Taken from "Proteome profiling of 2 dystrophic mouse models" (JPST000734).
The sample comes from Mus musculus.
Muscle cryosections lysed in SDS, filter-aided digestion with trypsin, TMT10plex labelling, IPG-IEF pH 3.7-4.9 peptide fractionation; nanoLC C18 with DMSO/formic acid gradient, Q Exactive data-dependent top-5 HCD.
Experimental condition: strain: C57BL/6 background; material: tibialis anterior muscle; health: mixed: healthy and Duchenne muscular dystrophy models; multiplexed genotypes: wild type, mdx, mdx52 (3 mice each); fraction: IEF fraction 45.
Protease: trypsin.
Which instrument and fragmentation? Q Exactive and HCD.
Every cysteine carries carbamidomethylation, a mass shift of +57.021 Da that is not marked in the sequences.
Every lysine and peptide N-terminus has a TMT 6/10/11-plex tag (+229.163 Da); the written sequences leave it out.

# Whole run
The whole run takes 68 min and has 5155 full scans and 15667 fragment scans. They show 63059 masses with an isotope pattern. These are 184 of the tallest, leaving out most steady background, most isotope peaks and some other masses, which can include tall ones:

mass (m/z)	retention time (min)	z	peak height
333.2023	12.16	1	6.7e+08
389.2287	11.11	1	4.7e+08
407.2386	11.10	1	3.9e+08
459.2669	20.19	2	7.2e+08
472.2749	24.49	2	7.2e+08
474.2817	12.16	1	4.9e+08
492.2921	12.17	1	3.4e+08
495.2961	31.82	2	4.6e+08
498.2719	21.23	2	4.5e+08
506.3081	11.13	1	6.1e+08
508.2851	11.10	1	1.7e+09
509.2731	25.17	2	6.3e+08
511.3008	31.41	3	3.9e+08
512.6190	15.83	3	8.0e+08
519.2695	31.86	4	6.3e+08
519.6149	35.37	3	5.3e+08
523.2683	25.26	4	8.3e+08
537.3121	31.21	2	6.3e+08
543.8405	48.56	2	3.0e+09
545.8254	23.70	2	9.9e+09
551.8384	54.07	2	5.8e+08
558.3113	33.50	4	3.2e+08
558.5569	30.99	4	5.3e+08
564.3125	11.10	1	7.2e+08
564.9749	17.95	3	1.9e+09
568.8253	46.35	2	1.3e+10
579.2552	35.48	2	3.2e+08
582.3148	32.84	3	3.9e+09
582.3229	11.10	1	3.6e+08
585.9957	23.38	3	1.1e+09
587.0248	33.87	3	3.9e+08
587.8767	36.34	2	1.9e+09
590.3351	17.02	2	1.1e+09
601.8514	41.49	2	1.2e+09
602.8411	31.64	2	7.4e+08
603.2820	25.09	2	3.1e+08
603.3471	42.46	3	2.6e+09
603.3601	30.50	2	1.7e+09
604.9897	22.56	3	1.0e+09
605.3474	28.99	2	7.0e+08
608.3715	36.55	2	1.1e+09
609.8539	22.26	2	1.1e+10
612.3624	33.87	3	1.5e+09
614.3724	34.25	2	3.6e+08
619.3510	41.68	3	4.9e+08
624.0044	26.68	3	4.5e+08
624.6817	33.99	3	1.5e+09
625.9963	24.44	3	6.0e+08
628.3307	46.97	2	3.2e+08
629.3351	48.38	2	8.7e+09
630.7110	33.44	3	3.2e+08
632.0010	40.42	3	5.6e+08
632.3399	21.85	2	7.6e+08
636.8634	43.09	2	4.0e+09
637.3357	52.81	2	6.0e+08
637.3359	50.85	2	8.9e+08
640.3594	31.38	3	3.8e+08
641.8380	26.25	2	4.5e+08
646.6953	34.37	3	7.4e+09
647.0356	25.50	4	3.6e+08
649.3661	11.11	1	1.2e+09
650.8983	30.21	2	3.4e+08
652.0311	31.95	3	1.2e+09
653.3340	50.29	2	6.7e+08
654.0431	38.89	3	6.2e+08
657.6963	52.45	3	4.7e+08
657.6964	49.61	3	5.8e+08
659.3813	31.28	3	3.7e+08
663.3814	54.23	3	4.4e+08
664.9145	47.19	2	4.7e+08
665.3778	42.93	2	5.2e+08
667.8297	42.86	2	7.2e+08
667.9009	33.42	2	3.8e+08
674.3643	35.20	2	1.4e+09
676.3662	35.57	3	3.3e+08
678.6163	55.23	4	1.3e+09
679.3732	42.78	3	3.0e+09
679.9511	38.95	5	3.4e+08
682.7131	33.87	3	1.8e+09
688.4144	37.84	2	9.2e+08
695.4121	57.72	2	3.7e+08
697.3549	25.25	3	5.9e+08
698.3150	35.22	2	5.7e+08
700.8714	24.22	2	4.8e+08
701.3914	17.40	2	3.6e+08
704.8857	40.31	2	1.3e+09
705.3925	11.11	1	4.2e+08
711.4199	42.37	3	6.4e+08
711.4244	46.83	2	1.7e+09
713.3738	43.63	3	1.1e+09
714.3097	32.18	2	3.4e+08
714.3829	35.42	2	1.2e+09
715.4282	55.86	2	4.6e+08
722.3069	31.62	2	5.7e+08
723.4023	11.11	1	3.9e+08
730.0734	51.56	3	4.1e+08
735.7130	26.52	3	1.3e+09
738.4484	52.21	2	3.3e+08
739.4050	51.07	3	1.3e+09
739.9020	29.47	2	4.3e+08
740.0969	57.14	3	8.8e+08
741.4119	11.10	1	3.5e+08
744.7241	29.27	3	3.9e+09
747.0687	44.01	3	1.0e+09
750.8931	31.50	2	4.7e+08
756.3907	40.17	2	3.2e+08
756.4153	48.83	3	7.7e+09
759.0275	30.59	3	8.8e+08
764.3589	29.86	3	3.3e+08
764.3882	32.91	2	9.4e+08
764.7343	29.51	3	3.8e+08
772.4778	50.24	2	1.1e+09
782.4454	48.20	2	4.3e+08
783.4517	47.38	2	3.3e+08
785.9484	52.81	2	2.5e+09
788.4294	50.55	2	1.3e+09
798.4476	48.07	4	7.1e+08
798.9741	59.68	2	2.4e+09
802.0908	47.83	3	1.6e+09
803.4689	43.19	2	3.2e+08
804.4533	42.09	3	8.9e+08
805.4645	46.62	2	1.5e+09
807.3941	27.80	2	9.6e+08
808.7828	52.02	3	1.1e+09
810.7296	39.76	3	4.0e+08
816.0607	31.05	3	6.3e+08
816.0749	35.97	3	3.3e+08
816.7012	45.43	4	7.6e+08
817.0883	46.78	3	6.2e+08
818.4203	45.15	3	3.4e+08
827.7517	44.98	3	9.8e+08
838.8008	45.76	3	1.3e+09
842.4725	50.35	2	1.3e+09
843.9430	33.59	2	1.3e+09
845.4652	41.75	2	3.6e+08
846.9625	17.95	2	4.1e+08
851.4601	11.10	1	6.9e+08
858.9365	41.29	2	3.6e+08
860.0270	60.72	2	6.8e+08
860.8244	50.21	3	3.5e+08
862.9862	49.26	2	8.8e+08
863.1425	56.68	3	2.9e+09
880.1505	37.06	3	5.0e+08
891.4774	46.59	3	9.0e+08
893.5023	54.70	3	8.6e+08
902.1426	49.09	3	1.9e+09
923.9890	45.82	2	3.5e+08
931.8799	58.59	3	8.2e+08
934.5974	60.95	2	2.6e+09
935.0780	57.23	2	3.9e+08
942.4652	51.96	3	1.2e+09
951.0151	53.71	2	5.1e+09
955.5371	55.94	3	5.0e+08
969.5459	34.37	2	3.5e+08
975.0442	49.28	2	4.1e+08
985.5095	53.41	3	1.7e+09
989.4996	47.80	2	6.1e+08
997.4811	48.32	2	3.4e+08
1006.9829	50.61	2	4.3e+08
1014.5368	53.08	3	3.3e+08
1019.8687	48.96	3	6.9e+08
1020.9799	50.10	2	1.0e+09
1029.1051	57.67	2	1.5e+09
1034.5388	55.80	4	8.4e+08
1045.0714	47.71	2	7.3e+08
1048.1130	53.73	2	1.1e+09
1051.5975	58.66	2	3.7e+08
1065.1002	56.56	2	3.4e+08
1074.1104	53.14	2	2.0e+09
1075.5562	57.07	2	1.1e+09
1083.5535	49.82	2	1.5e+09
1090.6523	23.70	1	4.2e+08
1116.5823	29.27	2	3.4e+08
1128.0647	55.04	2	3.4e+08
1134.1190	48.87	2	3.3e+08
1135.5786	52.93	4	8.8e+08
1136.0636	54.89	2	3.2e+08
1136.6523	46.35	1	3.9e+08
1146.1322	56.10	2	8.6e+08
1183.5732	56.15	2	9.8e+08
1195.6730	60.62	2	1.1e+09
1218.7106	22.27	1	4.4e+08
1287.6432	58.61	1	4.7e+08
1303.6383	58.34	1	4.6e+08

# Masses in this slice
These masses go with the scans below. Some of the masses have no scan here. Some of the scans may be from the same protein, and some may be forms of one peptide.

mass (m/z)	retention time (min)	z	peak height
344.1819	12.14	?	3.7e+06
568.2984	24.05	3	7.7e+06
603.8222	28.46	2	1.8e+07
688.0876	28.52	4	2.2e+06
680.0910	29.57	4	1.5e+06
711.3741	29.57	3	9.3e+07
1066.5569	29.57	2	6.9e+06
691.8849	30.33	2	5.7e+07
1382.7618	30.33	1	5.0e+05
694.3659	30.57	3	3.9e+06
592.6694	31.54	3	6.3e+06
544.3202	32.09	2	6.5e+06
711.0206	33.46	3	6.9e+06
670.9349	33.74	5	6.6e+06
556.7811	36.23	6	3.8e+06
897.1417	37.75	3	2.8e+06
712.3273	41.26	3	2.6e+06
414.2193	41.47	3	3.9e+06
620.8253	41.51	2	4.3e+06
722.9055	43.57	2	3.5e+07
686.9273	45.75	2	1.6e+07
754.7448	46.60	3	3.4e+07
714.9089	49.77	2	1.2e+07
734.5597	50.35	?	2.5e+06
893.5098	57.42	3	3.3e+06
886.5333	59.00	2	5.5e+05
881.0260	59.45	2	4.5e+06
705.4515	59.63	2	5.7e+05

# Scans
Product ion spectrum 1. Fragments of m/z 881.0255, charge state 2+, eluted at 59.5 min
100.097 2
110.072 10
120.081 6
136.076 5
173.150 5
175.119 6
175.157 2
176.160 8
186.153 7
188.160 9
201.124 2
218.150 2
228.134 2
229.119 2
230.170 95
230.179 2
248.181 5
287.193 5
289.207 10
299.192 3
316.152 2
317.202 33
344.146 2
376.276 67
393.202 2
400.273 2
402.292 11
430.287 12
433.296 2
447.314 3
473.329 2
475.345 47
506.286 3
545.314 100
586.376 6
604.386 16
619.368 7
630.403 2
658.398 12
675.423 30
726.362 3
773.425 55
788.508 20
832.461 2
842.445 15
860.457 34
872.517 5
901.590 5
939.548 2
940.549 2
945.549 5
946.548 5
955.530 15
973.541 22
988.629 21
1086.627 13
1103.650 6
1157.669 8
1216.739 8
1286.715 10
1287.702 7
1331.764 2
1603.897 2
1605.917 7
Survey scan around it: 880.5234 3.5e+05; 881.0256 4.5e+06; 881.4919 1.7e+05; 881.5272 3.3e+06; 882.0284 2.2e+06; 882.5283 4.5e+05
Peptide call: SLDLDSIIAEVK
Conf.: firm
Fragment assignments:
| m/z | ion |
|---|---|
| 201.12 | internal-SI |
| 229.12 | internal-LD |
| 230.17 | cleaved tag |
| 289.21 | a(1) |
| 316.15 | internal-LDS |
| 317.20 | b(1) |
| 344.15 | internal-DLD |
| 376.28 | y(1) |
| 402.29 | a(2) |
| 430.29 | b(2) |
| 475.35 | y(2) |
| 545.31 | b(3) |
| 586.38 | y(3)-H2O |
| 604.39 | y(3) |
| 630.40 | a(4) |
| 658.40 | b(4) |
| 675.42 | y(4) |
| 773.43 | b(5) |
| 788.51 | y(5) |
| 832.46 | a(6) |
| 842.45 | b(6)-H2O |
| 860.46 | b(6) |
| 872.52 | precursor-NH3^2 |
| 901.59 | y(6) |
| 945.55 | a(7) |
| 946.55 | a(7) M+1 |
| 955.53 | b(7)-H2O |
| 973.54 | b(7) |
| 988.63 | y(7) |
| 1086.63 | b(8) |
| 1103.65 | y(8) |
| 1157.67 | b(9) |
| 1216.74 | y(9) |
| 1286.72 | b(10) |
| 1331.76 | y(10) |

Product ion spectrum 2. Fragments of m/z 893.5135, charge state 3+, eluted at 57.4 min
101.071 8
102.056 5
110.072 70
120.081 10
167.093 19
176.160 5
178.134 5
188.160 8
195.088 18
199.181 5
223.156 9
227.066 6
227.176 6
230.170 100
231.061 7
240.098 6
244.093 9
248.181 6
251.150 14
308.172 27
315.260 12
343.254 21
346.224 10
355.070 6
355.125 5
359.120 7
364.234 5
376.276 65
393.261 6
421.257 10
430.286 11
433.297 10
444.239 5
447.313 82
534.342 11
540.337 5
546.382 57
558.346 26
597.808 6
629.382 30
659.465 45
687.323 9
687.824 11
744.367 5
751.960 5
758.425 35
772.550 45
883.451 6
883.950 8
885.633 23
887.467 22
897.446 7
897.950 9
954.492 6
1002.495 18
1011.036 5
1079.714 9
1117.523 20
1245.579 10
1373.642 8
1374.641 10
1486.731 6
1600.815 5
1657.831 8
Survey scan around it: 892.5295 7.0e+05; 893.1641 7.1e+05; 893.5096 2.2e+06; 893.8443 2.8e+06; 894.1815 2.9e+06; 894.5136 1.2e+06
Peptide call: ISQAEEDDQQLLGHLLLVAK
Conf.: firm
Fragment assignments:
| m/z | ion |
|---|---|
| 101.07 | Imm-Q |
| 102.06 | Imm-E |
| 110.07 | Imm-H |
| 167.09 | internal-GH-CO |
| 195.09 | internal-GH |
| 199.18 | internal-LL-CO |
| 223.16 | internal-HL-CO |
| 227.18 | internal-LL |
| 230.17 | cleaved tag |
| 231.06 | internal-DD |
| 244.09 | internal-DQ |
| 251.15 | internal-HL |
| 308.17 | internal-LGH |
| 315.26 | a(1) |
| 343.25 | b(1) |
| 359.12 | internal-DDQ |
| 364.23 | internal-HLL |
| 376.28 | y(1) |
| 421.26 | internal-LLGH |
| 430.29 | b(2) |
| 447.31 | y(2) |
| 540.34 | b(3)-H2O |
| 546.38 | y(3) |
| 558.35 | b(3) |
| 629.38 | b(4) |
| 659.47 | y(4) |
| 758.43 | b(5) |
| 772.55 | y(5) |
| 885.63 | y(6) |
| 887.47 | b(6) |
| 897.45 | b(14)^2 |
| 897.95 | b(14)^2 M+1 |
| 1002.50 | b(7) |
| 1079.71 | y(8) |
| 1117.52 | b(8) |
| 1245.58 | b(9) |
| 1373.64 | b(10) |
| 1374.64 | b(10) M+1 |
| 1486.73 | b(11) |

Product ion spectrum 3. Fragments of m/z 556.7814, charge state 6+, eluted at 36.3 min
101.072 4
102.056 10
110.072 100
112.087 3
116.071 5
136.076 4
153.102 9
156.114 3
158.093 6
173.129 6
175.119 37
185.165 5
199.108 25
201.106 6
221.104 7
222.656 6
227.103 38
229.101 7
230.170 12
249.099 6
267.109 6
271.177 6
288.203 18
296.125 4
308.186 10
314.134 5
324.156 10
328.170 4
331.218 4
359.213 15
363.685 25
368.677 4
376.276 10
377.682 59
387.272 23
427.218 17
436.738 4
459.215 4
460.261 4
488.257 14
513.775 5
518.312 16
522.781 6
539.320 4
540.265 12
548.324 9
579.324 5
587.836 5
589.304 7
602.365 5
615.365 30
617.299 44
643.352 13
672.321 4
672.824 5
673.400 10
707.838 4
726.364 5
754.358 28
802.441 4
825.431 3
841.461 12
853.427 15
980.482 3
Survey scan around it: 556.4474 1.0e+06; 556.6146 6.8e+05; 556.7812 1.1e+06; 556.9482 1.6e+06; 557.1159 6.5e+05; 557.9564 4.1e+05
Peptide call: EEEHVPEPESIVHREEEHAPEPMVLR at M+2
Conf.: good
Fragment assignments:
| m/z | ion |
|---|---|
| 102.06 | Imm-E |
| 110.07 | Imm-H |
| 112.09 | Imm-R-NH3 |
| 158.09 | y(1)-NH3 |
| 175.12 | y(1) |
| 199.11 | internal-PE-CO |
| 201.11 | internal-PM-CO |
| 227.10 | internal-PE |
| 229.10 | internal-PM |
| 230.17 | cleaved tag |
| 249.10 | internal-EH-H2O |
| 267.11 | internal-EH |
| 271.18 | y(2)-NH3 |
| 288.20 | y(2) |
| 296.13 | internal-PES-H2O |
| 308.19 | y(5)^2 |
| 314.13 | internal-PES |
| 324.16 | internal-PEP |
| 328.17 | internal-PMV |
| 331.22 | a(1) |
| 359.21 | b(1) |
| 368.68 | b(4)-H2O^2 |
| 377.68 | b(4)^2 |
| 387.27 | y(3) |
| 427.22 | b(5)^2 |
| 460.26 | a(2) |
| 488.26 | b(2) |
| 518.31 | y(4) |
| 540.27 | b(7)^2 |
| 589.30 | a(3) |
| 615.37 | y(5) |
| 617.30 | b(3) |
| 726.36 | a(4) |
| 754.36 | b(4) |
| 825.43 | a(5) |
| 841.46 | y(7) |
| 853.43 | b(5) |

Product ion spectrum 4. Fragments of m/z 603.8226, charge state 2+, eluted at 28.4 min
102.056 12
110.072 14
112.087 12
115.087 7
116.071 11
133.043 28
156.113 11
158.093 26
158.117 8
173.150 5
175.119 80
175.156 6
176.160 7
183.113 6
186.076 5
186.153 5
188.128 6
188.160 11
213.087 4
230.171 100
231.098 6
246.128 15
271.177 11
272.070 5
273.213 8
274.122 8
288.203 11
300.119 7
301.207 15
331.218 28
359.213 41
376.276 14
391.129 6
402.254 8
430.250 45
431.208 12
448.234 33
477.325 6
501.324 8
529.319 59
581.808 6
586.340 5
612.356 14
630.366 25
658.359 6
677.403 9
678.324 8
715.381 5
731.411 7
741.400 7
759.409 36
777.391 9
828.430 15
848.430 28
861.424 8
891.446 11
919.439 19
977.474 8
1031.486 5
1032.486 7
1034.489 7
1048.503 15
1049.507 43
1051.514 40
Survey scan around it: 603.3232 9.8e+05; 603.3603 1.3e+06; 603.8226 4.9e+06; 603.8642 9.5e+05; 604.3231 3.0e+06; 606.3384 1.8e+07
Peptide call: EAVTECLR
Conf.: firm
Fragment assignments:
| m/z | ion |
|---|---|
| 102.06 | Imm-E |
| 112.09 | Imm-R-NH3 |
| 133.04 | Imm-C(cam) |
| 158.09 | y(1)-NH3 |
| 175.12 | y(1) |
| 213.09 | internal-TE-H2O |
| 230.17 | cleaved tag |
| 231.10 | internal-TE |
| 246.13 | internal-CL-CO |
| 271.18 | y(2)-NH3 |
| 274.12 | internal-CL |
| 288.20 | y(2) |
| 331.22 | a(1) |
| 359.21 | b(1) |
| 391.13 | internal-TEC |
| 402.25 | a(2) |
| 430.25 | b(2) |
| 431.21 | y(3)-NH3 |
| 448.23 | y(3) |
| 501.32 | a(3) |
| 529.32 | b(3) |
| 612.36 | b(4)-H2O |
| 630.37 | b(4) |
| 678.32 | y(5) |
| 731.41 | a(5) |
| 741.40 | b(5)-H2O |
| 759.41 | b(5) |
| 777.39 | y(6) |
| 848.43 | y(7) |
| 891.45 | a(6) |
| 919.44 | b(6) |

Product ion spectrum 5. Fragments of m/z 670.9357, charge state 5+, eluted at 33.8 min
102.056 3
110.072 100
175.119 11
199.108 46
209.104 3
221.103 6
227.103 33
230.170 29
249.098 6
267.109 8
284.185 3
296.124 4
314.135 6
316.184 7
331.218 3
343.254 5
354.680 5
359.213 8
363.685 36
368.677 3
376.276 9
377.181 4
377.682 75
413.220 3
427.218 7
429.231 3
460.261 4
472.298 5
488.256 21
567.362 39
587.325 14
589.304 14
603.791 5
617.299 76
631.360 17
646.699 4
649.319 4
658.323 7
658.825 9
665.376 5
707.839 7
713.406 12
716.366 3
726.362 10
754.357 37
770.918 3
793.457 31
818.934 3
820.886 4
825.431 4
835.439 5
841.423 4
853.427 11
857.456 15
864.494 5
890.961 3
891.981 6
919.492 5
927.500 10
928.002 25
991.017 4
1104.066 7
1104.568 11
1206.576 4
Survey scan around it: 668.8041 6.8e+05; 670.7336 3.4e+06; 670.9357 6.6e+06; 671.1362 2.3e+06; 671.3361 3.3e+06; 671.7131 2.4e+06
Peptide call: EEEHVPEPESIVHREEEHAPEPM[+15.9949]VLR at M+1
Conf.: fair
Alternatives: EEEHVPEPESIVHREEEHAPEP[+15.9949]MVLR at M+1 - speculative
The site of the modification is ambiguous.
Fragment assignments for the leading candidate:
| m/z | ion |
|---|---|
| 102.06 | Imm-E |
| 110.07 | Imm-H |
| 175.12 | y(1) |
| 199.11 | internal-PE-CO |
| 209.10 | internal-HA |
| 227.10 | internal-PE |
| 230.17 | cleaved tag |
| 249.10 | internal-EH-H2O |
| 267.11 | internal-EH |
| 284.19 | y(5)-CH4SO^2 |
| 296.12 | internal-PES-H2O |
| 314.14 | internal-PES |
| 316.18 | y(5)^2 |
| 331.22 | a(1) |
| 359.21 | b(1) |
| 368.68 | b(4)-H2O^2 |
| 377.68 | b(4)^2 |
| 427.22 | b(5)^2 |
| 429.23 | y(7)^2 |
| 460.26 | a(2) |
| 488.26 | b(2) |
| 567.36 | y(5)-CH4SO |
| 589.30 | a(3) |
| 617.30 | b(3) |
| 631.36 | y(5) |
| 726.36 | a(4) |
| 754.36 | b(4) |
| 793.46 | y(7)-CH4SO |
| 825.43 | a(5) |
| 853.43 | b(5) |
| 857.46 | y(7) |
| 864.49 | y(8)-CH4SO |

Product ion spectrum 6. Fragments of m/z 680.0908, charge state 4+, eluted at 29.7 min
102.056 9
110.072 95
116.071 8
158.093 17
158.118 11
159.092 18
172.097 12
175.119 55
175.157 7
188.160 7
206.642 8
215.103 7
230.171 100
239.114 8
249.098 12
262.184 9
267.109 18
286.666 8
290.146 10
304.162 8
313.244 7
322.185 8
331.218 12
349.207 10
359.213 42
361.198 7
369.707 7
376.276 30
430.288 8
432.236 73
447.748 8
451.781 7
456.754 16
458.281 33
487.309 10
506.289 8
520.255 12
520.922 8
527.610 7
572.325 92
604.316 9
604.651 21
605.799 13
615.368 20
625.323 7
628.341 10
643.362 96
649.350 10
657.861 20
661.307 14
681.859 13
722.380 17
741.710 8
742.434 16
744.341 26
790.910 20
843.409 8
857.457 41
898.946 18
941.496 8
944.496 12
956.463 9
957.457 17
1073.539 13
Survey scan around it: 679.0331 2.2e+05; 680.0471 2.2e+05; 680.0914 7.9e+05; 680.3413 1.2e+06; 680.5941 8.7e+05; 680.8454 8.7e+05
Peptide call: EVNAVDSEHEKNVM[+15.9949]NDAWR
Conf.: firm
Fragment assignments:
| m/z | ion |
|---|---|
| 102.06 | Imm-E |
| 110.07 | Imm-H |
| 158.09 | y(1)-NH3 |
| 159.09 | Imm-W |
| 175.12 | y(1) |
| 215.10 | internal-VD |
| 230.17 | cleaved tag |
| 239.11 | internal-EH-CO |
| 249.10 | internal-EH-H2O |
| 267.11 | internal-EH |
| 331.22 | a(1) |
| 359.21 | b(1) |
| 361.20 | y(2) |
| 430.29 | a(2) |
| 432.24 | y(3) |
| 458.28 | b(2) |
| 487.31 | internal-EK |
| 572.33 | b(3) |
| 604.32 | b(12)^3 |
| 605.80 | b(9)^2 |
| 615.37 | a(4) |
| 643.36 | b(4) |
| 661.31 | y(5) |
| 742.43 | b(5) |
| 744.34 | y(6)-CH4SO |
| 843.41 | y(7)-CH4SO |
| 857.46 | b(6) |
| 944.50 | b(7) |
| 957.46 | y(8)-CH4SO |
| 1073.54 | b(8) |

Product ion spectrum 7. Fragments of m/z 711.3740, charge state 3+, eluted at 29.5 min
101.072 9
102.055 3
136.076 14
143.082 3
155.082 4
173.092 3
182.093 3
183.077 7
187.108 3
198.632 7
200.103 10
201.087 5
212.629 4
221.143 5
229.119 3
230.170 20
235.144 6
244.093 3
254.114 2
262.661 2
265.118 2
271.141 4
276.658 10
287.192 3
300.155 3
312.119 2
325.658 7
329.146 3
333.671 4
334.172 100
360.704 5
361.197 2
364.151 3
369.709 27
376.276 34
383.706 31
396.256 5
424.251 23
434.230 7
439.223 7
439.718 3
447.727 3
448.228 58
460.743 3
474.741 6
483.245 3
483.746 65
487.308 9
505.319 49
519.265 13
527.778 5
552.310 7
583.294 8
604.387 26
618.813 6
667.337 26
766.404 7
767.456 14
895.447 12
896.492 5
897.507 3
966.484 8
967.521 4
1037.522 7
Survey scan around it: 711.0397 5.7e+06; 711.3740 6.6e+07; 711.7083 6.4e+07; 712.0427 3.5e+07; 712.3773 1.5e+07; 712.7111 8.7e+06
Peptide call: GHQDVEAAQAEYVEK
Conf.: firm
Fragment assignments:
| m/z | ion |
|---|---|
| 101.07 | Imm-Q |
| 102.06 | Imm-E |
| 136.08 | Imm-Y |
| 143.08 | internal-AA |
| 173.09 | internal-EA-CO |
| 183.08 | internal-EA-H2O |
| 200.10 | internal-AQ |
| 201.09 | internal-EA |
| 212.63 | b(2)^2 |
| 229.12 | internal-VE |
| 230.17 | cleaved tag |
| 244.09 | internal-QD |
| 271.14 | internal-AAQ |
| 276.66 | b(3)^2 |
| 287.19 | b(1) |
| 300.16 | internal-VEA |
| 325.66 | b(4)-NH3^2 |
| 329.15 | internal-QAE |
| 334.17 | b(4)^2 |
| 364.15 | internal-AEY |
| 376.28 | y(1) |
| 383.71 | b(5)^2 |
| 396.26 | a(2) |
| 424.25 | b(2) |
| 439.22 | b(6)-H2O^2 |
| 439.72 | b(6)-NH3^2 |
| 448.23 | b(6)^2 |
| 474.74 | b(7)-H2O^2 |
| 483.75 | b(7)^2 |
| 487.31 | y(2)-H2O |
| 505.32 | y(2) |
| 519.27 | b(8)^2 |
| 552.31 | b(3) |
| 583.29 | b(9)^2 |
| 604.39 | y(3) |
| 618.81 | b(10)^2 |
| 667.34 | b(4) |
| 766.40 | b(5) |
| 767.46 | y(4) |
| 895.45 | b(6) |
| 896.49 | y(5) |
| 966.48 | b(7) |
| 1037.52 | b(8) |

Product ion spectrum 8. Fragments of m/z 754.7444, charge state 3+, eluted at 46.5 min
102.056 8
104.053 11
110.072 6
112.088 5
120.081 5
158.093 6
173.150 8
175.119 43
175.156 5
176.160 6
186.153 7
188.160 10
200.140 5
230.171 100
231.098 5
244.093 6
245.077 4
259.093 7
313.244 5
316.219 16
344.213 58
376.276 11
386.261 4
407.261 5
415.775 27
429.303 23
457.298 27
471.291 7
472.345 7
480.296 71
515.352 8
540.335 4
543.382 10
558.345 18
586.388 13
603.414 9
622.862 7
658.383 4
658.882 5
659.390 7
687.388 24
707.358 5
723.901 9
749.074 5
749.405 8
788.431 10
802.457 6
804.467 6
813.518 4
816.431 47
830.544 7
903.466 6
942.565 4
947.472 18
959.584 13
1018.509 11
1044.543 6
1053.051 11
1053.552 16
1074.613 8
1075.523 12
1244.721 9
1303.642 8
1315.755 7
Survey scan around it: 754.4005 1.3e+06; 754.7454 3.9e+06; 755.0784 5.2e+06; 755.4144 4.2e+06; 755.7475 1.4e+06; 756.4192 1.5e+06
Peptide call: no confident match

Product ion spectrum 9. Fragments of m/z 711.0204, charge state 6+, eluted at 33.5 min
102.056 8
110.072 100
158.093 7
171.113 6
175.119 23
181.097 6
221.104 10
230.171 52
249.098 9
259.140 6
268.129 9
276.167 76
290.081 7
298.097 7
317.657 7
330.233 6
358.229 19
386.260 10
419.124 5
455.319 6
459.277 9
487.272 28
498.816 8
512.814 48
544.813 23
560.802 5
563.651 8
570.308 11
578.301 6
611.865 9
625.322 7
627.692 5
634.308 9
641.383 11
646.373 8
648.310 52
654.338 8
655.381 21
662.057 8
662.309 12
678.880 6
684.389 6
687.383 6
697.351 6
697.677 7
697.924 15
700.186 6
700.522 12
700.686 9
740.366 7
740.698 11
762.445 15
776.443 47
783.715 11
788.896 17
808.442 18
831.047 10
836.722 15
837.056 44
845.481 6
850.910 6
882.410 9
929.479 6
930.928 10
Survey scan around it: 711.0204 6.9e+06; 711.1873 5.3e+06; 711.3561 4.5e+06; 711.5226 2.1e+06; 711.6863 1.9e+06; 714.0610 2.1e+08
Peptide call: QEM[+15.9949]PKPTSLEHCEEEVERPTEEKDGWETR at M+1
Conf.: firm
Fragment assignments:
| m/z | ion |
|---|---|
| 102.06 | Imm-E |
| 110.07 | Imm-H |
| 158.09 | y(1)-NH3 |
| 175.12 | y(1) |
| 230.17 | cleaved tag |
| 259.14 | y(2)-NH3 |
| 276.17 | y(2) |
| 290.08 | internal-CE |
| 298.10 | internal-HC |
| 330.23 | a(1) |
| 358.23 | b(1) |
| 419.12 | internal-CEE |
| 455.32 | internal-PK |
| 459.28 | a(2) |
| 487.27 | b(2) |
| 544.81 | b(5)^2 |
| 560.80 | y(7)^2 |
| 570.31 | b(3)-CH4SO |
| 578.30 | y(12)^3 |
| 625.32 | y(8)^2 |
| 634.31 | b(3) |
| 648.31 | y(5) |
| 654.34 | y(14)^3 |
| 687.38 | b(8)^2 |
| 697.35 | y(15)^3 |
| 700.19 | precursor-CH4SO^6 |
| 740.37 | y(10)^2 |
| 788.90 | y(11)^2 |
| 808.44 | b(10)^2 |
| 836.72 | y(18)^3 |
| 837.06 | y(18)^3 M+1 |
| 882.41 | y(19)^3 |
| 929.48 | internal-PTEEKD |

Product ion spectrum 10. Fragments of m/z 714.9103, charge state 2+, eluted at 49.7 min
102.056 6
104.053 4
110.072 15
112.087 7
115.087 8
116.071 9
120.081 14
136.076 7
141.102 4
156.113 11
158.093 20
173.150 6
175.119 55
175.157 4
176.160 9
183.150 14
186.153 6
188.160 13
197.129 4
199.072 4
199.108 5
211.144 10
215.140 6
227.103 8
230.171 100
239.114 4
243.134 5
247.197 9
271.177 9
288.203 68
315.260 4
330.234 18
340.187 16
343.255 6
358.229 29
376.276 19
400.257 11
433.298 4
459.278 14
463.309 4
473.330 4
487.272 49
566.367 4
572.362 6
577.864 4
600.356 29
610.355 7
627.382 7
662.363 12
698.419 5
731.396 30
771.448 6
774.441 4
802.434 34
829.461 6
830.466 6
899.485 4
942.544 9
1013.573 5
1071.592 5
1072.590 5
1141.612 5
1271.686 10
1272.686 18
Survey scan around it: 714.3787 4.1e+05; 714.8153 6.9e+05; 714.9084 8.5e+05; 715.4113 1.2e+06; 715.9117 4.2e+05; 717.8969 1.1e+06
Peptide call: QEIMAPLELR
Conf.: firm
Fragment assignments:
| m/z | ion |
|---|---|
| 102.06 | Imm-E |
| 104.05 | Imm-M |
| 112.09 | Imm-R-NH3 |
| 158.09 | y(1)-NH3 |
| 175.12 | y(1) |
| 183.15 | internal-PL-CO |
| 211.14 | internal-PL |
| 215.14 | internal-EI-CO |
| 230.17 | cleaved tag |
| 243.13 | internal-EI |
| 271.18 | y(2)-NH3 |
| 288.20 | y(2) |
| 330.23 | a(1) |
| 340.19 | internal-PLE |
| 358.23 | b(1) |
| 459.28 | a(2) |
| 487.27 | b(2) |
| 572.36 | a(3) |
| 600.36 | b(3) |
| 610.36 | y(5)-NH3 |
| 627.38 | y(5) |
| 698.42 | y(6) |
| 731.40 | b(4) |
| 774.44 | a(5) |
| 802.43 | b(5) |
| 829.46 | y(7) |
| 899.49 | b(6) |
| 942.54 | y(8) |
| 1071.59 | y(9) |
| 1072.59 | y(9) M+1 |
| 1141.61 | b(8) |

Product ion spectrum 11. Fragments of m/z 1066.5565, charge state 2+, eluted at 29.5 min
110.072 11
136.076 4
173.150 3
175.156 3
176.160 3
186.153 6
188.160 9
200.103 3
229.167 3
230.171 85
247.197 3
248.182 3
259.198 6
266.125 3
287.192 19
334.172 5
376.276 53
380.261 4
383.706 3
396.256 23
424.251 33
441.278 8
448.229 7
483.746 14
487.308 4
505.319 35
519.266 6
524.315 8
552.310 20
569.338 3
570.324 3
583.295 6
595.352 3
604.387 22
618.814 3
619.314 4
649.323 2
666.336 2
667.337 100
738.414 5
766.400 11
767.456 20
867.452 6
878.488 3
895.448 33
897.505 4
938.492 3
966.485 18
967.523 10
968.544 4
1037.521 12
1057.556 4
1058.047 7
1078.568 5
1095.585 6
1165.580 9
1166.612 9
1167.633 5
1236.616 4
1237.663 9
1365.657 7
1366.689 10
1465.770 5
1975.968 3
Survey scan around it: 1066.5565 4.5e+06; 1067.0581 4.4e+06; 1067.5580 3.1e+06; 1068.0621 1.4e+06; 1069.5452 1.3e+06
The same neutral mass as scan 7, in a different charge state and at about the same time. Shared peaks include scan 7's b(8), b(8)^2, b(9)^2, b(10)^2, y(1), y(2), y(3) and y(4).
Peptide call: GHQDVEAAQAEYVEK
Conf.: firm
Fragment assignments:
| m/z | ion |
|---|---|
| 110.07 | Imm-H |
| 136.08 | Imm-Y |
| 200.10 | internal-AQ |
| 230.17 | cleaved tag |
| 259.20 | a(1) |
| 266.13 | internal-HQ |
| 287.19 | b(1) |
| 376.28 | y(1) |
| 396.26 | a(2) |
| 424.25 | b(2) |
| 483.75 | b(7)^2 |
| 487.31 | y(2)-H2O |
| 505.32 | y(2) |
| 519.27 | b(8)^2 |
| 524.32 | a(3) |
| 552.31 | b(3) |
| 583.30 | b(9)^2 |
| 604.39 | y(3) |
| 618.81 | b(10)^2 |
| 619.31 | b(10)^2 M+1 |
| 649.32 | b(4)-H2O |
| 667.34 | b(4) |
| 738.41 | a(5) |
| 766.40 | b(5) |
| 767.46 | y(4) |
| 867.45 | a(6) |
| 878.49 | y(5)-H2O |
| 895.45 | b(6) |
| 938.49 | a(7) |
| 966.49 | b(7) |
| 967.52 | y(6) |
| 1037.52 | b(8) |
| 1057.56 | precursor-H2O^2 |
| 1058.05 | precursor-NH3^2 |
| 1078.57 | y(7)-NH3 |
| 1095.59 | y(7) |
| 1165.58 | b(9) |
| 1236.62 | b(10) |
| 1237.66 | y(9) |
| 1365.66 | b(11) |
| 1465.77 | y(11) |

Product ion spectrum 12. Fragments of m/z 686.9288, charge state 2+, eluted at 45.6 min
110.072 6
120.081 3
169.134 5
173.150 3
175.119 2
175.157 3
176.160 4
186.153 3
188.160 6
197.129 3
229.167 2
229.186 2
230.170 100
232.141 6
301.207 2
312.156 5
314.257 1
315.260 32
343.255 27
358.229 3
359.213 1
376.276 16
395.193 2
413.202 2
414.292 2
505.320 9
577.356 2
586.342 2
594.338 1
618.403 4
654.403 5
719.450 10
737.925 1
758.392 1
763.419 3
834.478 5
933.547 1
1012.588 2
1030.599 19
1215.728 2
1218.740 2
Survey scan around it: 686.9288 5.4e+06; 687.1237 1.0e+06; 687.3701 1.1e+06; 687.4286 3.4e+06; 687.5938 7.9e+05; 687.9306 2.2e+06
Peptide call: IPVDTLEK
Conf.: firm
Fragment assignments:
| m/z | ion |
|---|---|
| 169.13 | internal-PV-CO |
| 197.13 | internal-PV |
| 230.17 | cleaved tag |
| 312.16 | internal-PVD |
| 315.26 | a(1) |
| 343.26 | b(1) |
| 376.28 | y(1) |
| 413.20 | internal-PVDT |
| 505.32 | y(2) |
| 618.40 | y(3) |
| 654.40 | b(4) |
| 719.45 | y(4) |
| 834.48 | y(5) |
| 933.55 | y(6) |
| 1012.59 | y(7)-H2O |
| 1030.60 | y(7) |

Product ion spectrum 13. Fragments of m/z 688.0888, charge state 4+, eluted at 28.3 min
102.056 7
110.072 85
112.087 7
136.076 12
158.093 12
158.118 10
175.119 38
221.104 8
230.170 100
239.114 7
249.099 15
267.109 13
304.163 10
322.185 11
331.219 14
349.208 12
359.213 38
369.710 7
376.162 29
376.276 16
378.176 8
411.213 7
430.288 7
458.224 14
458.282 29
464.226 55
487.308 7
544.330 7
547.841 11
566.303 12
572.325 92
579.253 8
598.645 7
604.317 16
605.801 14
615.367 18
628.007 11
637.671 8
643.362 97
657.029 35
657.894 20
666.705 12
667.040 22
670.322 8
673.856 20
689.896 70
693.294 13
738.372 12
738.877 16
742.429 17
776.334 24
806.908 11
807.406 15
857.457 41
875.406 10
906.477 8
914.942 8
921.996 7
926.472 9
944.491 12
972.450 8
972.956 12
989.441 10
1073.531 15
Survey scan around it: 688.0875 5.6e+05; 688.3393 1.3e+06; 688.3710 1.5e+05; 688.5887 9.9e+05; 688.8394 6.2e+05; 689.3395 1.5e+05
Relative to scan 6, the neutral mass is about 31.99 Da heavier. Shared peaks include scan 6's b(4), b(5), b(6), b(7), b(8), b(9)^2, b(12)^3 and y(1). Shifted by that mass: scan 6's y(3) to 464.23, y(5) to 693.29.
Peptide call: EVNAVDSEHEKNVM[+15.9949]NDAW[+31.9898]R
Conf.: good
Fragment assignments:
| m/z | ion |
|---|---|
| 102.06 | Imm-E |
| 110.07 | Imm-H |
| 112.09 | Imm-R-NH3 |
| 158.09 | y(1)-NH3 |
| 175.12 | y(1) |
| 230.17 | cleaved tag |
| 239.11 | internal-EH-CO |
| 249.10 | internal-EH-H2O |
| 267.11 | internal-EH |
| 331.22 | a(1) |
| 359.21 | b(1) |
| 376.16 | y(2)-NH3 |
| 430.29 | a(2) |
| 458.28 | b(2) |
| 464.23 | y(3) |
| 487.31 | internal-EK |
| 544.33 | a(3) |
| 566.30 | b(11)^3 |
| 572.33 | b(3) |
| 579.25 | y(4) |
| 604.32 | b(12)^3 |
| 605.80 | b(9)^2 |
| 615.37 | a(4) |
| 643.36 | b(4) |
| 670.32 | b(10)^2 |
| 693.29 | y(5) |
| 742.43 | b(5) |
| 776.33 | y(6)-CH4SO |
| 857.46 | b(6) |
| 875.41 | y(7)-CH4SO |
| 926.47 | b(7)-H2O |
| 944.49 | b(7) |
| 989.44 | y(8)-CH4SO |
| 1073.53 | b(8) |

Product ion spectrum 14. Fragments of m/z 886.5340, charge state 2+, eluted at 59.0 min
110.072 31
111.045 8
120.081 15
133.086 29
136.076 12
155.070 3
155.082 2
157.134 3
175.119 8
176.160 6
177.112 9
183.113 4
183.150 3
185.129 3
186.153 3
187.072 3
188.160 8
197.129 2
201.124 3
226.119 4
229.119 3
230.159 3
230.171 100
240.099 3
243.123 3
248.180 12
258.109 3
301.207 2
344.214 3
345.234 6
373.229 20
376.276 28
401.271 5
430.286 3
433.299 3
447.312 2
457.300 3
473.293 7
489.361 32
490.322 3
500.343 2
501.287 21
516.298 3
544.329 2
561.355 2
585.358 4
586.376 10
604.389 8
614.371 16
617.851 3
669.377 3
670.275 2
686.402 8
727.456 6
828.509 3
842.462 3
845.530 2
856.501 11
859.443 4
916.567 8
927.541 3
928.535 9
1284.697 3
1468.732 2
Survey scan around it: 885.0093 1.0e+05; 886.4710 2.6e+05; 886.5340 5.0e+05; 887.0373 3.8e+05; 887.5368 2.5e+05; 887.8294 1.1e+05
Peptide call: E[+14.0157]QLLEALQDLK
Conf.: good
Fragment assignments:
| m/z | ion |
|---|---|
| 230.17 | cleaved tag |
| 345.23 | a(1) |
| 373.23 | b(1) |
| 376.28 | y(1) |
| 473.29 | a(2) |
| 489.36 | y(2) |
| 501.29 | b(2) |
| 586.38 | a(3) |
| 604.39 | y(3) |
| 614.37 | b(3) |
| 727.46 | b(4) |
| 828.51 | y(5)-NH3 |
| 845.53 | y(5) |
| 856.50 | b(5) |
| 916.57 | y(6) |
| 927.54 | b(6) |

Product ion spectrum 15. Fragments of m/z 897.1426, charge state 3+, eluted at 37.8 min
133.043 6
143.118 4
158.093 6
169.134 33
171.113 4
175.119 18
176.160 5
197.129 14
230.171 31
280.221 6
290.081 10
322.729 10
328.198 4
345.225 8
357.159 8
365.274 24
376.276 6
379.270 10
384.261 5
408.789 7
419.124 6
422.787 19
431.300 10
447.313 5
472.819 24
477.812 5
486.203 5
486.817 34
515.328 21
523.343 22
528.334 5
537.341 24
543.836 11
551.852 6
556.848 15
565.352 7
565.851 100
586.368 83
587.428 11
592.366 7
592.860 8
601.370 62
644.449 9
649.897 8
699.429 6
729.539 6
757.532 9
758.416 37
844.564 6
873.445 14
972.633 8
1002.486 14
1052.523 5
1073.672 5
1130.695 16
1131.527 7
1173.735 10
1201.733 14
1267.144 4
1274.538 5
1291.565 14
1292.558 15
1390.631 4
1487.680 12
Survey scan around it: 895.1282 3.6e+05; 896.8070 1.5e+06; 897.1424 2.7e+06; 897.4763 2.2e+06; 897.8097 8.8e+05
Peptide call: KGISQTGAPVCEEDGDAGLGIR at M+1
Conf.: firm
Fragment assignments:
| m/z | ion |
|---|---|
| 133.04 | Imm-C(cam) |
| 143.12 | internal-GI-CO |
| 158.09 | y(1)-NH3 |
| 169.13 | internal-PV-CO |
| 171.11 | internal-GI |
| 175.12 | y(1) |
| 197.13 | internal-PV |
| 230.17 | cleaved tag |
| 290.08 | internal-CE |
| 322.73 | b(2)^2 |
| 328.20 | y(3)-NH3 |
| 345.23 | y(3) |
| 357.16 | internal-PVC |
| 379.27 | b(3)^2 |
| 419.12 | internal-CEE |
| 422.79 | b(4)^2 |
| 477.81 | b(5)-H2O^2 |
| 486.20 | internal-PVCE |
| 486.82 | b(5)^2 |
| 515.33 | y(5) |
| 528.33 | b(6)-H2O^2 |
| 537.34 | b(6)^2 |
| 556.85 | b(7)-H2O^2 |
| 565.85 | b(7)^2 |
| 586.37 | y(6) |
| 587.43 | b(1) |
| 592.37 | b(8)-H2O^2 |
| 592.86 | b(8)-NH3^2 |
| 601.37 | b(8)^2 |
| 644.45 | b(2) |
| 649.90 | b(9)^2 |
| 699.43 | b(10)^2 |
| 729.54 | a(3) |
| 757.53 | b(3) |
| 758.42 | y(8) |
| 844.56 | b(4) |
| 873.45 | y(9) |
| 972.63 | b(5) |
| 1002.49 | y(10) |
| 1073.67 | b(6) |
| 1130.70 | b(7) |
| 1131.53 | y(11) |
| 1173.74 | a(8) |
| 1201.73 | b(8) |
| 1274.54 | y(12)-NH3 |
| 1291.57 | y(12) |
| 1292.56 | y(12) M+1 |
| 1390.63 | y(13) |
| 1487.68 | y(14) |

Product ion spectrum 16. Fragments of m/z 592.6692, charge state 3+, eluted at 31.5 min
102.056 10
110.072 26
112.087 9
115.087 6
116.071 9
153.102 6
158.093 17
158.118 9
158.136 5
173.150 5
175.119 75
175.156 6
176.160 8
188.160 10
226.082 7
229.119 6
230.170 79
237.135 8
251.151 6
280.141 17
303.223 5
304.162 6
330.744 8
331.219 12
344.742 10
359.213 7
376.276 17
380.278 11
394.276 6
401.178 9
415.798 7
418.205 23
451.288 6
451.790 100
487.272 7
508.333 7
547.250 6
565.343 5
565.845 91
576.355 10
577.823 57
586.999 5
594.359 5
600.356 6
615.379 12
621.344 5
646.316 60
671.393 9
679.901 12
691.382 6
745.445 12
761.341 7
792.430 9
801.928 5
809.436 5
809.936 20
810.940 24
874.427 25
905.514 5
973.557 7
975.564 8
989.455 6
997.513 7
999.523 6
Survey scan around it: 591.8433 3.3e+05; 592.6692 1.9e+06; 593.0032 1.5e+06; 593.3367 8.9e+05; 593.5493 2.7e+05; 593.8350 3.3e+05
Peptide call: TKVDIDVENER
Conf.: firm
Fragment assignments:
| m/z | ion |
|---|---|
| 102.06 | Imm-E |
| 112.09 | Imm-R-NH3 |
| 158.09 | y(1)-NH3 |
| 175.12 | y(1) |
| 229.12 | internal-DI |
| 230.17 | cleaved tag |
| 303.22 | a(1) |
| 304.16 | y(2) |
| 331.22 | b(1) |
| 344.74 | b(2)^2 |
| 394.28 | b(3)^2 |
| 401.18 | y(3)-NH3 |
| 418.21 | y(3) |
| 451.79 | b(4)^2 |
| 508.33 | b(5)^2 |
| 547.25 | y(4) |
| 565.85 | b(6)^2 |
| 587.00 | precursor-NH3^3 |
| 615.38 | b(7)^2 |
| 646.32 | y(5) |
| 671.39 | b(8)-NH3^2 |
| 679.90 | b(8)^2 |
| 761.34 | y(6) |
| 874.43 | y(7) |
| 989.46 | y(8) |

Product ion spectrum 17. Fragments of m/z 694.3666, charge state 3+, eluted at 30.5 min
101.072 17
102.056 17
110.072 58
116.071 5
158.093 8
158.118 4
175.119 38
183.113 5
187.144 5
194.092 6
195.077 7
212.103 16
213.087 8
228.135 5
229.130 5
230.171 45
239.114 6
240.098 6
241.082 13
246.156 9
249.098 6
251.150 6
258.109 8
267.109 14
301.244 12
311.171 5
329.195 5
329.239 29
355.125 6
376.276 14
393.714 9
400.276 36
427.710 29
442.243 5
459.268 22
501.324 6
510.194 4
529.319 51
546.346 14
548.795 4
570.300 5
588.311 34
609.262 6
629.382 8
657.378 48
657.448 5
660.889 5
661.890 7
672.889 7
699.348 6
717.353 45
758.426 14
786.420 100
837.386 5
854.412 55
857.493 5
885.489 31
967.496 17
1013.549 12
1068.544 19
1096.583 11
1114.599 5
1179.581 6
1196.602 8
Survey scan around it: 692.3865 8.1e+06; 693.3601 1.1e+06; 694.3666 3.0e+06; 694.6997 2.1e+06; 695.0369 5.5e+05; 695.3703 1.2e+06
Peptide call: VAEQEVQTIHEENVAR
Conf.: firm
Fragment assignments:
| m/z | ion |
|---|---|
| 101.07 | Imm-Q |
| 102.06 | Imm-E |
| 110.07 | Imm-H |
| 158.09 | y(1)-NH3 |
| 175.12 | y(1) |
| 228.14 | internal-VQ |
| 229.13 | y(2)-NH3 |
| 230.17 | cleaved tag |
| 239.11 | internal-HE-CO |
| 240.10 | internal-EQ-H2O |
| 246.16 | y(2) |
| 249.10 | internal-HE-H2O |
| 251.15 | internal-IH |
| 258.11 | internal-EQ |
| 267.11 | internal-HE |
| 301.24 | a(1) |
| 329.24 | b(1) |
| 400.28 | b(2) |
| 427.71 | y(7)^2 |
| 442.24 | y(4)-NH3 |
| 459.27 | y(4) |
| 501.32 | a(3) |
| 510.19 | internal-HEEN |
| 529.32 | b(3) |
| 570.30 | y(5)-H2O |
| 588.31 | y(5) |
| 629.38 | a(4) |
| 657.38 | b(4) |
| 699.35 | y(6)-H2O |
| 717.35 | y(6) |
| 758.43 | a(5) |
| 786.42 | b(5) |
| 837.39 | y(7)-NH3 |
| 854.41 | y(7) |
| 857.49 | a(6) |
| 885.49 | b(6) |
| 967.50 | y(8) |
| 1013.55 | b(7) |
| 1068.54 | y(9) |
| 1096.58 | b(8)-H2O |
| 1114.60 | b(8) |
| 1179.58 | y(10)-NH3 |
| 1196.60 | y(10) |

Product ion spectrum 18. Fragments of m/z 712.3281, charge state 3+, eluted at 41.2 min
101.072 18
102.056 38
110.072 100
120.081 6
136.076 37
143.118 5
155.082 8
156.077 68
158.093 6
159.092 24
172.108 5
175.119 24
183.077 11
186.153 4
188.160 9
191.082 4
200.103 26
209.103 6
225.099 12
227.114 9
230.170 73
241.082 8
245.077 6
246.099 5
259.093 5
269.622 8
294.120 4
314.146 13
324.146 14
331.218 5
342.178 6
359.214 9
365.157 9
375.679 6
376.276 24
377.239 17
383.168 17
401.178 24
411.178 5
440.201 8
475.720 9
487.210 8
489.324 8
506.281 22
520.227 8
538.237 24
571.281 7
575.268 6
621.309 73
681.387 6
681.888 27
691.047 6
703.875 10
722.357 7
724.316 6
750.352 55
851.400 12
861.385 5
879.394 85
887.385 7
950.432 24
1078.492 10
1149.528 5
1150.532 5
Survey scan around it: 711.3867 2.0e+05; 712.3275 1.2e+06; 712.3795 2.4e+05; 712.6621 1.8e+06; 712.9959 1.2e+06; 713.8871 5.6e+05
Peptide call: FEDEEAQAVYWHSSAH
Conf.: firm
Fragment assignments:
| m/z | ion |
|---|---|
| 101.07 | Imm-Q |
| 102.06 | Imm-E |
| 110.07 | Imm-H |
| 120.08 | Imm-F |
| 136.08 | Imm-Y |
| 156.08 | y(1) |
| 159.09 | Imm-W |
| 172.11 | internal-AQ-CO |
| 200.10 | internal-AQ |
| 209.10 | y(2)-H2O |
| 225.10 | internal-HS |
| 227.11 | y(2) |
| 230.17 | cleaved tag |
| 241.08 | internal-EE-H2O |
| 245.08 | internal-ED |
| 259.09 | internal-EE |
| 269.62 | y(5)^2 |
| 314.15 | y(3) |
| 324.15 | internal-WH |
| 377.24 | b(1) |
| 383.17 | y(4)-H2O |
| 401.18 | y(4) |
| 411.18 | internal-WHS |
| 487.21 | internal-YWH |
| 506.28 | b(2) |
| 520.23 | y(5)-H2O |
| 538.24 | y(5) |
| 621.31 | b(3) |
| 722.36 | a(4) |
| 724.32 | y(6) |
| 750.35 | b(4) |
| 851.40 | a(5) |
| 861.39 | b(5)-H2O |
| 879.39 | b(5) |
| 887.39 | y(7) |
| 950.43 | b(6) |
| 1078.49 | b(7) |
| 1149.53 | b(8) |
| 1150.53 | b(8) M+1 |

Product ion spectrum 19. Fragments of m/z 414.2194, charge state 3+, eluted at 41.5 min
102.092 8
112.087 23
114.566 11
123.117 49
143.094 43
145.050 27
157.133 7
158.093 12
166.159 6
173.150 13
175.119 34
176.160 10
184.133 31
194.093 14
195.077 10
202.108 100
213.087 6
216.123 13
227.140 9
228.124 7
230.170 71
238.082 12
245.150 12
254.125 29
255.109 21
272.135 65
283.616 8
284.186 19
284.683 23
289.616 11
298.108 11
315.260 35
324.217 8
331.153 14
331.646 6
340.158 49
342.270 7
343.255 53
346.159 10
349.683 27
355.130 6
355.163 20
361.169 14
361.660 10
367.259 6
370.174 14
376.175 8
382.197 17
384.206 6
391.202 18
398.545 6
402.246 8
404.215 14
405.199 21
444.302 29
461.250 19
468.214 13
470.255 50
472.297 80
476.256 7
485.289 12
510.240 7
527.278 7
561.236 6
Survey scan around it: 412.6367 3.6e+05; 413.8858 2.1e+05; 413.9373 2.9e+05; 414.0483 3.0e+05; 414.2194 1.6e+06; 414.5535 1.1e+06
Peptide call: IEISELNR and a calcium ion in place of two protons (+37.947 Da), position not fixed by the fragments
Conf.: good
Fragment assignments:
| m/z | ion |
|---|---|
| 112.09 | Imm-R-NH3 |
| 158.09 | y(1)-NH3 |
| 175.12 | y(1) |
| 230.17 | cleaved tag |
| 272.14 | y(2)-NH3 |
| 315.26 | a(1) |
| 343.26 | b(1) |
| 376.18 | y(6)-H2O^2 |
| 402.25 | y(3) |
| 444.30 | a(2) |
| 472.30 | b(2) |

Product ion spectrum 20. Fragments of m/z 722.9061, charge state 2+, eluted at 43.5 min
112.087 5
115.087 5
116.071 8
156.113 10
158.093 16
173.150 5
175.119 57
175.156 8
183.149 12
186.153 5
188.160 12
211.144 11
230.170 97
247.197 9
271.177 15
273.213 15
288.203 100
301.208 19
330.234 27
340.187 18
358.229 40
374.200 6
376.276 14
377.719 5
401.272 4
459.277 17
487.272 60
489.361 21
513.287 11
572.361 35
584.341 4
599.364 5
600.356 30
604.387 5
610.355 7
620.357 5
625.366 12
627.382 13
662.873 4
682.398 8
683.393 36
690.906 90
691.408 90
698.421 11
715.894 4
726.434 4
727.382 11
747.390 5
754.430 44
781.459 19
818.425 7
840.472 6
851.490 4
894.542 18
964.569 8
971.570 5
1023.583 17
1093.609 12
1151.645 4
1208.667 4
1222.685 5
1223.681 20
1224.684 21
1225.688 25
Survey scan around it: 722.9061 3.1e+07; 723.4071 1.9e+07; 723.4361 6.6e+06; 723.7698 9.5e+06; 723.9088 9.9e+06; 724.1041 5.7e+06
Relative to scan 10, the neutral mass is about 15.99 Da heavier. Shared peaks include that scan's b(1), b(2), b(3), y(1), y(2), y(5) and y(6). Moved by the same mass: scan 10's b(4) to 747.39, b(5) to 818.43.
Peptide call: QEIM[+15.9949]APLELR
Conf.: firm
Fragment assignments:
| m/z | ion |
|---|---|
| 112.09 | Imm-R-NH3 |
| 158.09 | y(1)-NH3 |
| 175.12 | y(1) |
| 230.17 | cleaved tag |
| 271.18 | y(2)-NH3 |
| 288.20 | y(2) |
| 330.23 | a(1) |
| 340.19 | internal-PLE |
| 358.23 | b(1) |
| 459.28 | a(2) |
| 487.27 | b(2) |
| 572.36 | a(3) |
| 600.36 | b(3) |
| 610.36 | y(5)-NH3 |
| 627.38 | y(5) |
| 683.39 | b(4)-CH4SO |
| 690.91 | precursor-CH4SO^2 |
| 691.41 | precursor-CH4SO^2 M+1 |
| 698.42 | y(6) |
| 747.39 | b(4) |
| 754.43 | b(5)-CH4SO |
| 781.46 | y(7)-CH4SO |
| 818.43 | b(5) |
| 894.54 | y(8)-CH4SO |
| 964.57 | b(7)-CH4SO |
| 1023.58 | y(9)-CH4SO |
| 1093.61 | b(8)-CH4SO |
Another precursor seems to contribute: APDVDIKGPNVDIK [z=3] - y(1) 376.28, y(2) 489.36, b(3) 513.29, y(3) 604.39, b(5) 727.38, b(6) 840.47, y(7) 971.57

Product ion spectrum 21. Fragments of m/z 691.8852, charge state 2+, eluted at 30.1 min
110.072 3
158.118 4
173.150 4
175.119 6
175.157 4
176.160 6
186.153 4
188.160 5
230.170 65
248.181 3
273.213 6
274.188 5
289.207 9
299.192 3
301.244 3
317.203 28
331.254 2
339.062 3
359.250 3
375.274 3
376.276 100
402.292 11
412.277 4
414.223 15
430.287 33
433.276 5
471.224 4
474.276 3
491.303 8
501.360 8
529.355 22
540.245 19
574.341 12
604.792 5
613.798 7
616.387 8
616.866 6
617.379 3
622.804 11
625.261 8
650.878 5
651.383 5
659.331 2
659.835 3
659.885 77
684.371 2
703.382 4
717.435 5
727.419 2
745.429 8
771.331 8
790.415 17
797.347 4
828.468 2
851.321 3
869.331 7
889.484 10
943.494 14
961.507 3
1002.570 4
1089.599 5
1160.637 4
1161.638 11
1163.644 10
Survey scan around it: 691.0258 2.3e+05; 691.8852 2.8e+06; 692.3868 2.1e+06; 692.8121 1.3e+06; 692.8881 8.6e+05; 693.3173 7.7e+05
Peptide call: SLVSEM[+15.9949]DK
Conf.: firm
Fragment assignments:
| m/z | ion |
|---|---|
| 230.17 | cleaved tag |
| 289.21 | a(1) |
| 317.20 | b(1) |
| 359.25 | y(1)-NH3 |
| 376.28 | y(1) |
| 402.29 | a(2) |
| 412.28 | b(2)-H2O |
| 430.29 | b(2) |
| 474.28 | y(2)-NH3 |
| 491.30 | y(2) |
| 501.36 | a(3) |
| 529.36 | b(3) |
| 574.34 | y(3)-CH4SO |
| 616.39 | b(4) |
| 659.89 | precursor-CH4SO^2 |
| 703.38 | y(4)-CH4SO |
| 717.44 | a(5) |
| 727.42 | b(5)-H2O |
| 745.43 | b(5) |
| 790.42 | y(5)-CH4SO |
| 828.47 | b(6)-CH4SO |
| 889.48 | y(6)-CH4SO |
| 943.49 | b(7)-CH4SO |
| 1002.57 | y(7)-CH4SO |

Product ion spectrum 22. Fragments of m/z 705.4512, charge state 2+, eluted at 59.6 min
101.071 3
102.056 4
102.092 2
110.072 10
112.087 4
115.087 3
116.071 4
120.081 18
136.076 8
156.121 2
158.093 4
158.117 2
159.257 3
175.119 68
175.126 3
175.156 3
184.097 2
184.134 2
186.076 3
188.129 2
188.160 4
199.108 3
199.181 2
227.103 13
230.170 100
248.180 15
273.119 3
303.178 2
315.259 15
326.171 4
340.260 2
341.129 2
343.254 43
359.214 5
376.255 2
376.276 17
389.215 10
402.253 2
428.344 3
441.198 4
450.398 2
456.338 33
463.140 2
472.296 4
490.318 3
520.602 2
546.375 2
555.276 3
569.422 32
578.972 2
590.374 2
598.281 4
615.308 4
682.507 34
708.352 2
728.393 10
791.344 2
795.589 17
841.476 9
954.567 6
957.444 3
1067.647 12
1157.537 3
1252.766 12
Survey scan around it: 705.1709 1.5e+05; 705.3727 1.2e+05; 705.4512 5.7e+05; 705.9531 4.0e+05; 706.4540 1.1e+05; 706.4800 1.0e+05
Peptide call: LLLLLPEVDR
Conf.: firm
Fragment assignments:
| m/z | ion |
|---|---|
| 102.06 | Imm-E |
| 112.09 | Imm-R-NH3 |
| 158.09 | y(1)-NH3 |
| 175.12 | y(1) |
| 199.11 | internal-PE-CO |
| 227.10 | internal-PE |
| 230.17 | cleaved tag |
| 273.12 | y(2)-NH3 |
| 315.26 | a(1) |
| 326.17 | internal-PEV |
| 340.26 | internal-LLL |
| 343.25 | b(1) |
| 389.22 | y(3) |
| 428.34 | a(2) |
| 441.20 | internal-PEVD |
| 456.34 | b(2) |
| 569.42 | b(3) |
| 598.28 | y(5)-NH3 |
| 615.31 | y(5) |
| 682.51 | b(4) |
| 728.39 | y(6) |
| 795.59 | b(5) |
| 841.48 | y(7) |
| 954.57 | y(8) |
| 1067.65 | y(9) |

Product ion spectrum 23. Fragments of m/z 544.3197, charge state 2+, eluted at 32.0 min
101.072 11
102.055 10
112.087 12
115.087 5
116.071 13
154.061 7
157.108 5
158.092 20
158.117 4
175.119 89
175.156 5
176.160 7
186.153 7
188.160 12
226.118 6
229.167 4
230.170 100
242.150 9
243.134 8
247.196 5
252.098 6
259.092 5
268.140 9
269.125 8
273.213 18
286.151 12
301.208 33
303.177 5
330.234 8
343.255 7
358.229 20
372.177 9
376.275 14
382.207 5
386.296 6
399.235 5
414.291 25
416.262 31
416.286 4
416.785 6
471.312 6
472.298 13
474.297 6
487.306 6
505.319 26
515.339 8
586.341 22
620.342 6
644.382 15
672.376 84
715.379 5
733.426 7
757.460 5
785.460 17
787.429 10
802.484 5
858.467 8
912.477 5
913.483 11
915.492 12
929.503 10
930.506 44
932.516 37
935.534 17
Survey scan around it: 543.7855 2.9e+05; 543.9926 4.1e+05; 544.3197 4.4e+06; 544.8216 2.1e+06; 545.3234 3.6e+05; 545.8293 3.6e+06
Peptide call: ALEELQR
Conf.: tentative
Fragment assignments:
| m/z | ion |
|---|---|
| 101.07 | Imm-Q |
| 102.06 | Imm-E |
| 112.09 | Imm-R-NH3 |
| 157.11 | y(1)-H2O |
| 158.09 | y(1)-NH3 |
| 175.12 | y(1) |
| 230.17 | cleaved tag |
| 273.21 | a(1) |
| 286.15 | y(2)-NH3 |
| 301.21 | b(1) |
| 303.18 | y(2) |
| 372.18 | internal-LEE |
| 386.30 | a(2) |
| 399.24 | y(3)-NH3 |
| 414.29 | b(2) |
| 416.26 | y(3) |
| 515.34 | a(3) |
| 644.38 | a(4) |
| 672.38 | b(4) |
| 757.46 | a(5) |
| 785.46 | b(5) |
| 787.43 | y(6) |

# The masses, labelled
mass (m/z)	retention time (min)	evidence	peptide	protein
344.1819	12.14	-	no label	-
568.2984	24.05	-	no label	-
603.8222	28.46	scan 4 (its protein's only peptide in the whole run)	EAVTECLR	Gde1 (rests on one peptide)
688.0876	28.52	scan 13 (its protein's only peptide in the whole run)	EVNAVDSEHEKNVM[+15.9949]NDAW[+31.9898]R	Ide (rests on one peptide)
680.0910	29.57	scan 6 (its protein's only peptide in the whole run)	EVNAVDSEHEKNVM[+15.9949]NDAWR	Ide (rests on one peptide)
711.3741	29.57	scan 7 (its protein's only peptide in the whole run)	GHQDVEAAQAEYVEK	Pccb (rests on one peptide)
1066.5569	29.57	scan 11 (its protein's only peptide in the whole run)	GHQDVEAAQAEYVEK	Pccb (rests on one peptide)
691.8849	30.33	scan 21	SLVSEM[+15.9949]DK	Cmya5
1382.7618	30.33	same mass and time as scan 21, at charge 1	SLVSEM[+15.9949]DK	Cmya5
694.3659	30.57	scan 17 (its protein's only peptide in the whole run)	VAEQEVQTIHEENVAR	Rpap1 (rests on one peptide)
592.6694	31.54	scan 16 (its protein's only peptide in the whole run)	TKVDIDVENER	Interferon-gamma-inducible GTPase Ifgga4 protein (G3UWE2) (rests on one peptide)
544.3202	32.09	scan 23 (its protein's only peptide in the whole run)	ALEELQR (uncertain)	Ckap4 (or a close relative), if the peptide is right (rests on one peptide)
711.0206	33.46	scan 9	QEM[+15.9949]PKPTSLEHCEEEVERPTEEKDGWETR at M+1	Cmya5
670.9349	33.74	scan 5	EEEHVPEPESIVHREEEHAPEPM[+15.9949]VLR at M+1 (site uncertain)	Cmya5
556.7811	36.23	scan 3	EEEHVPEPESIVHREEEHAPEPMVLR at M+2	Cmya5
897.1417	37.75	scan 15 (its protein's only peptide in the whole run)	KGISQTGAPVCEEDGDAGLGIR at M+1	Tp53bp1 (rests on one peptide)
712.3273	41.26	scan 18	FEDEEAQAVYWHSSAH	Tars1
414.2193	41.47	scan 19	IEISELNR + a calcium ion in place of two protons (+37.947 Da) (site open)	KRT1 of Homo sapiens (or a close relative), a contaminant
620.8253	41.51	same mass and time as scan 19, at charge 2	IEISELNR plus a calcium ion in place of two protons (+37.947 Da), site not determined	KRT1 of Homo sapiens (or a close relative), a contaminant
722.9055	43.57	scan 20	QEIM[+15.9949]APLELR	Cmya5
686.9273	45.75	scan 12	IPVDTLEK	Acad9
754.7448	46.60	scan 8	no label	-
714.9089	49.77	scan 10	QEIMAPLELR	Cmya5
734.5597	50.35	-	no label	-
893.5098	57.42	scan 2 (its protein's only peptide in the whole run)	ISQAEEDDQQLLGHLLLVAK	Hint2 (rests on one peptide)
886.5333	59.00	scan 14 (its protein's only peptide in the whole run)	E[+14.0157]QLLEALQDLK	Nudt16 (rests on one peptide)
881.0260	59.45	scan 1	SLDLDSIIAEVK	KRT1 of Homo sapiens (or a close relative), a contaminant
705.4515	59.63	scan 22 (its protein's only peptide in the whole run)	LLLLLPEVDR	Asxl1 (or a close relative) (rests on one peptide)

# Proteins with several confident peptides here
- Scans 1 and 19: 2 peptides of Keratin, type II cytoskeletal 1 (KRT1, P04264, Homo sapiens), a common contaminant. These scans cover residues 344-355 and 396-403 of its 644 residues. 1 of the peptides could also come from a close relative.
- Scans 3, 5, 9, 10, 20 and 21: 4 peptides of Cardiomyopathy-associated protein 5 (Cmya5, E9QLJ0). These scans cover residues 633-658, 2155-2183, 2197-2206 and 3125-3132 of its 3676 residues.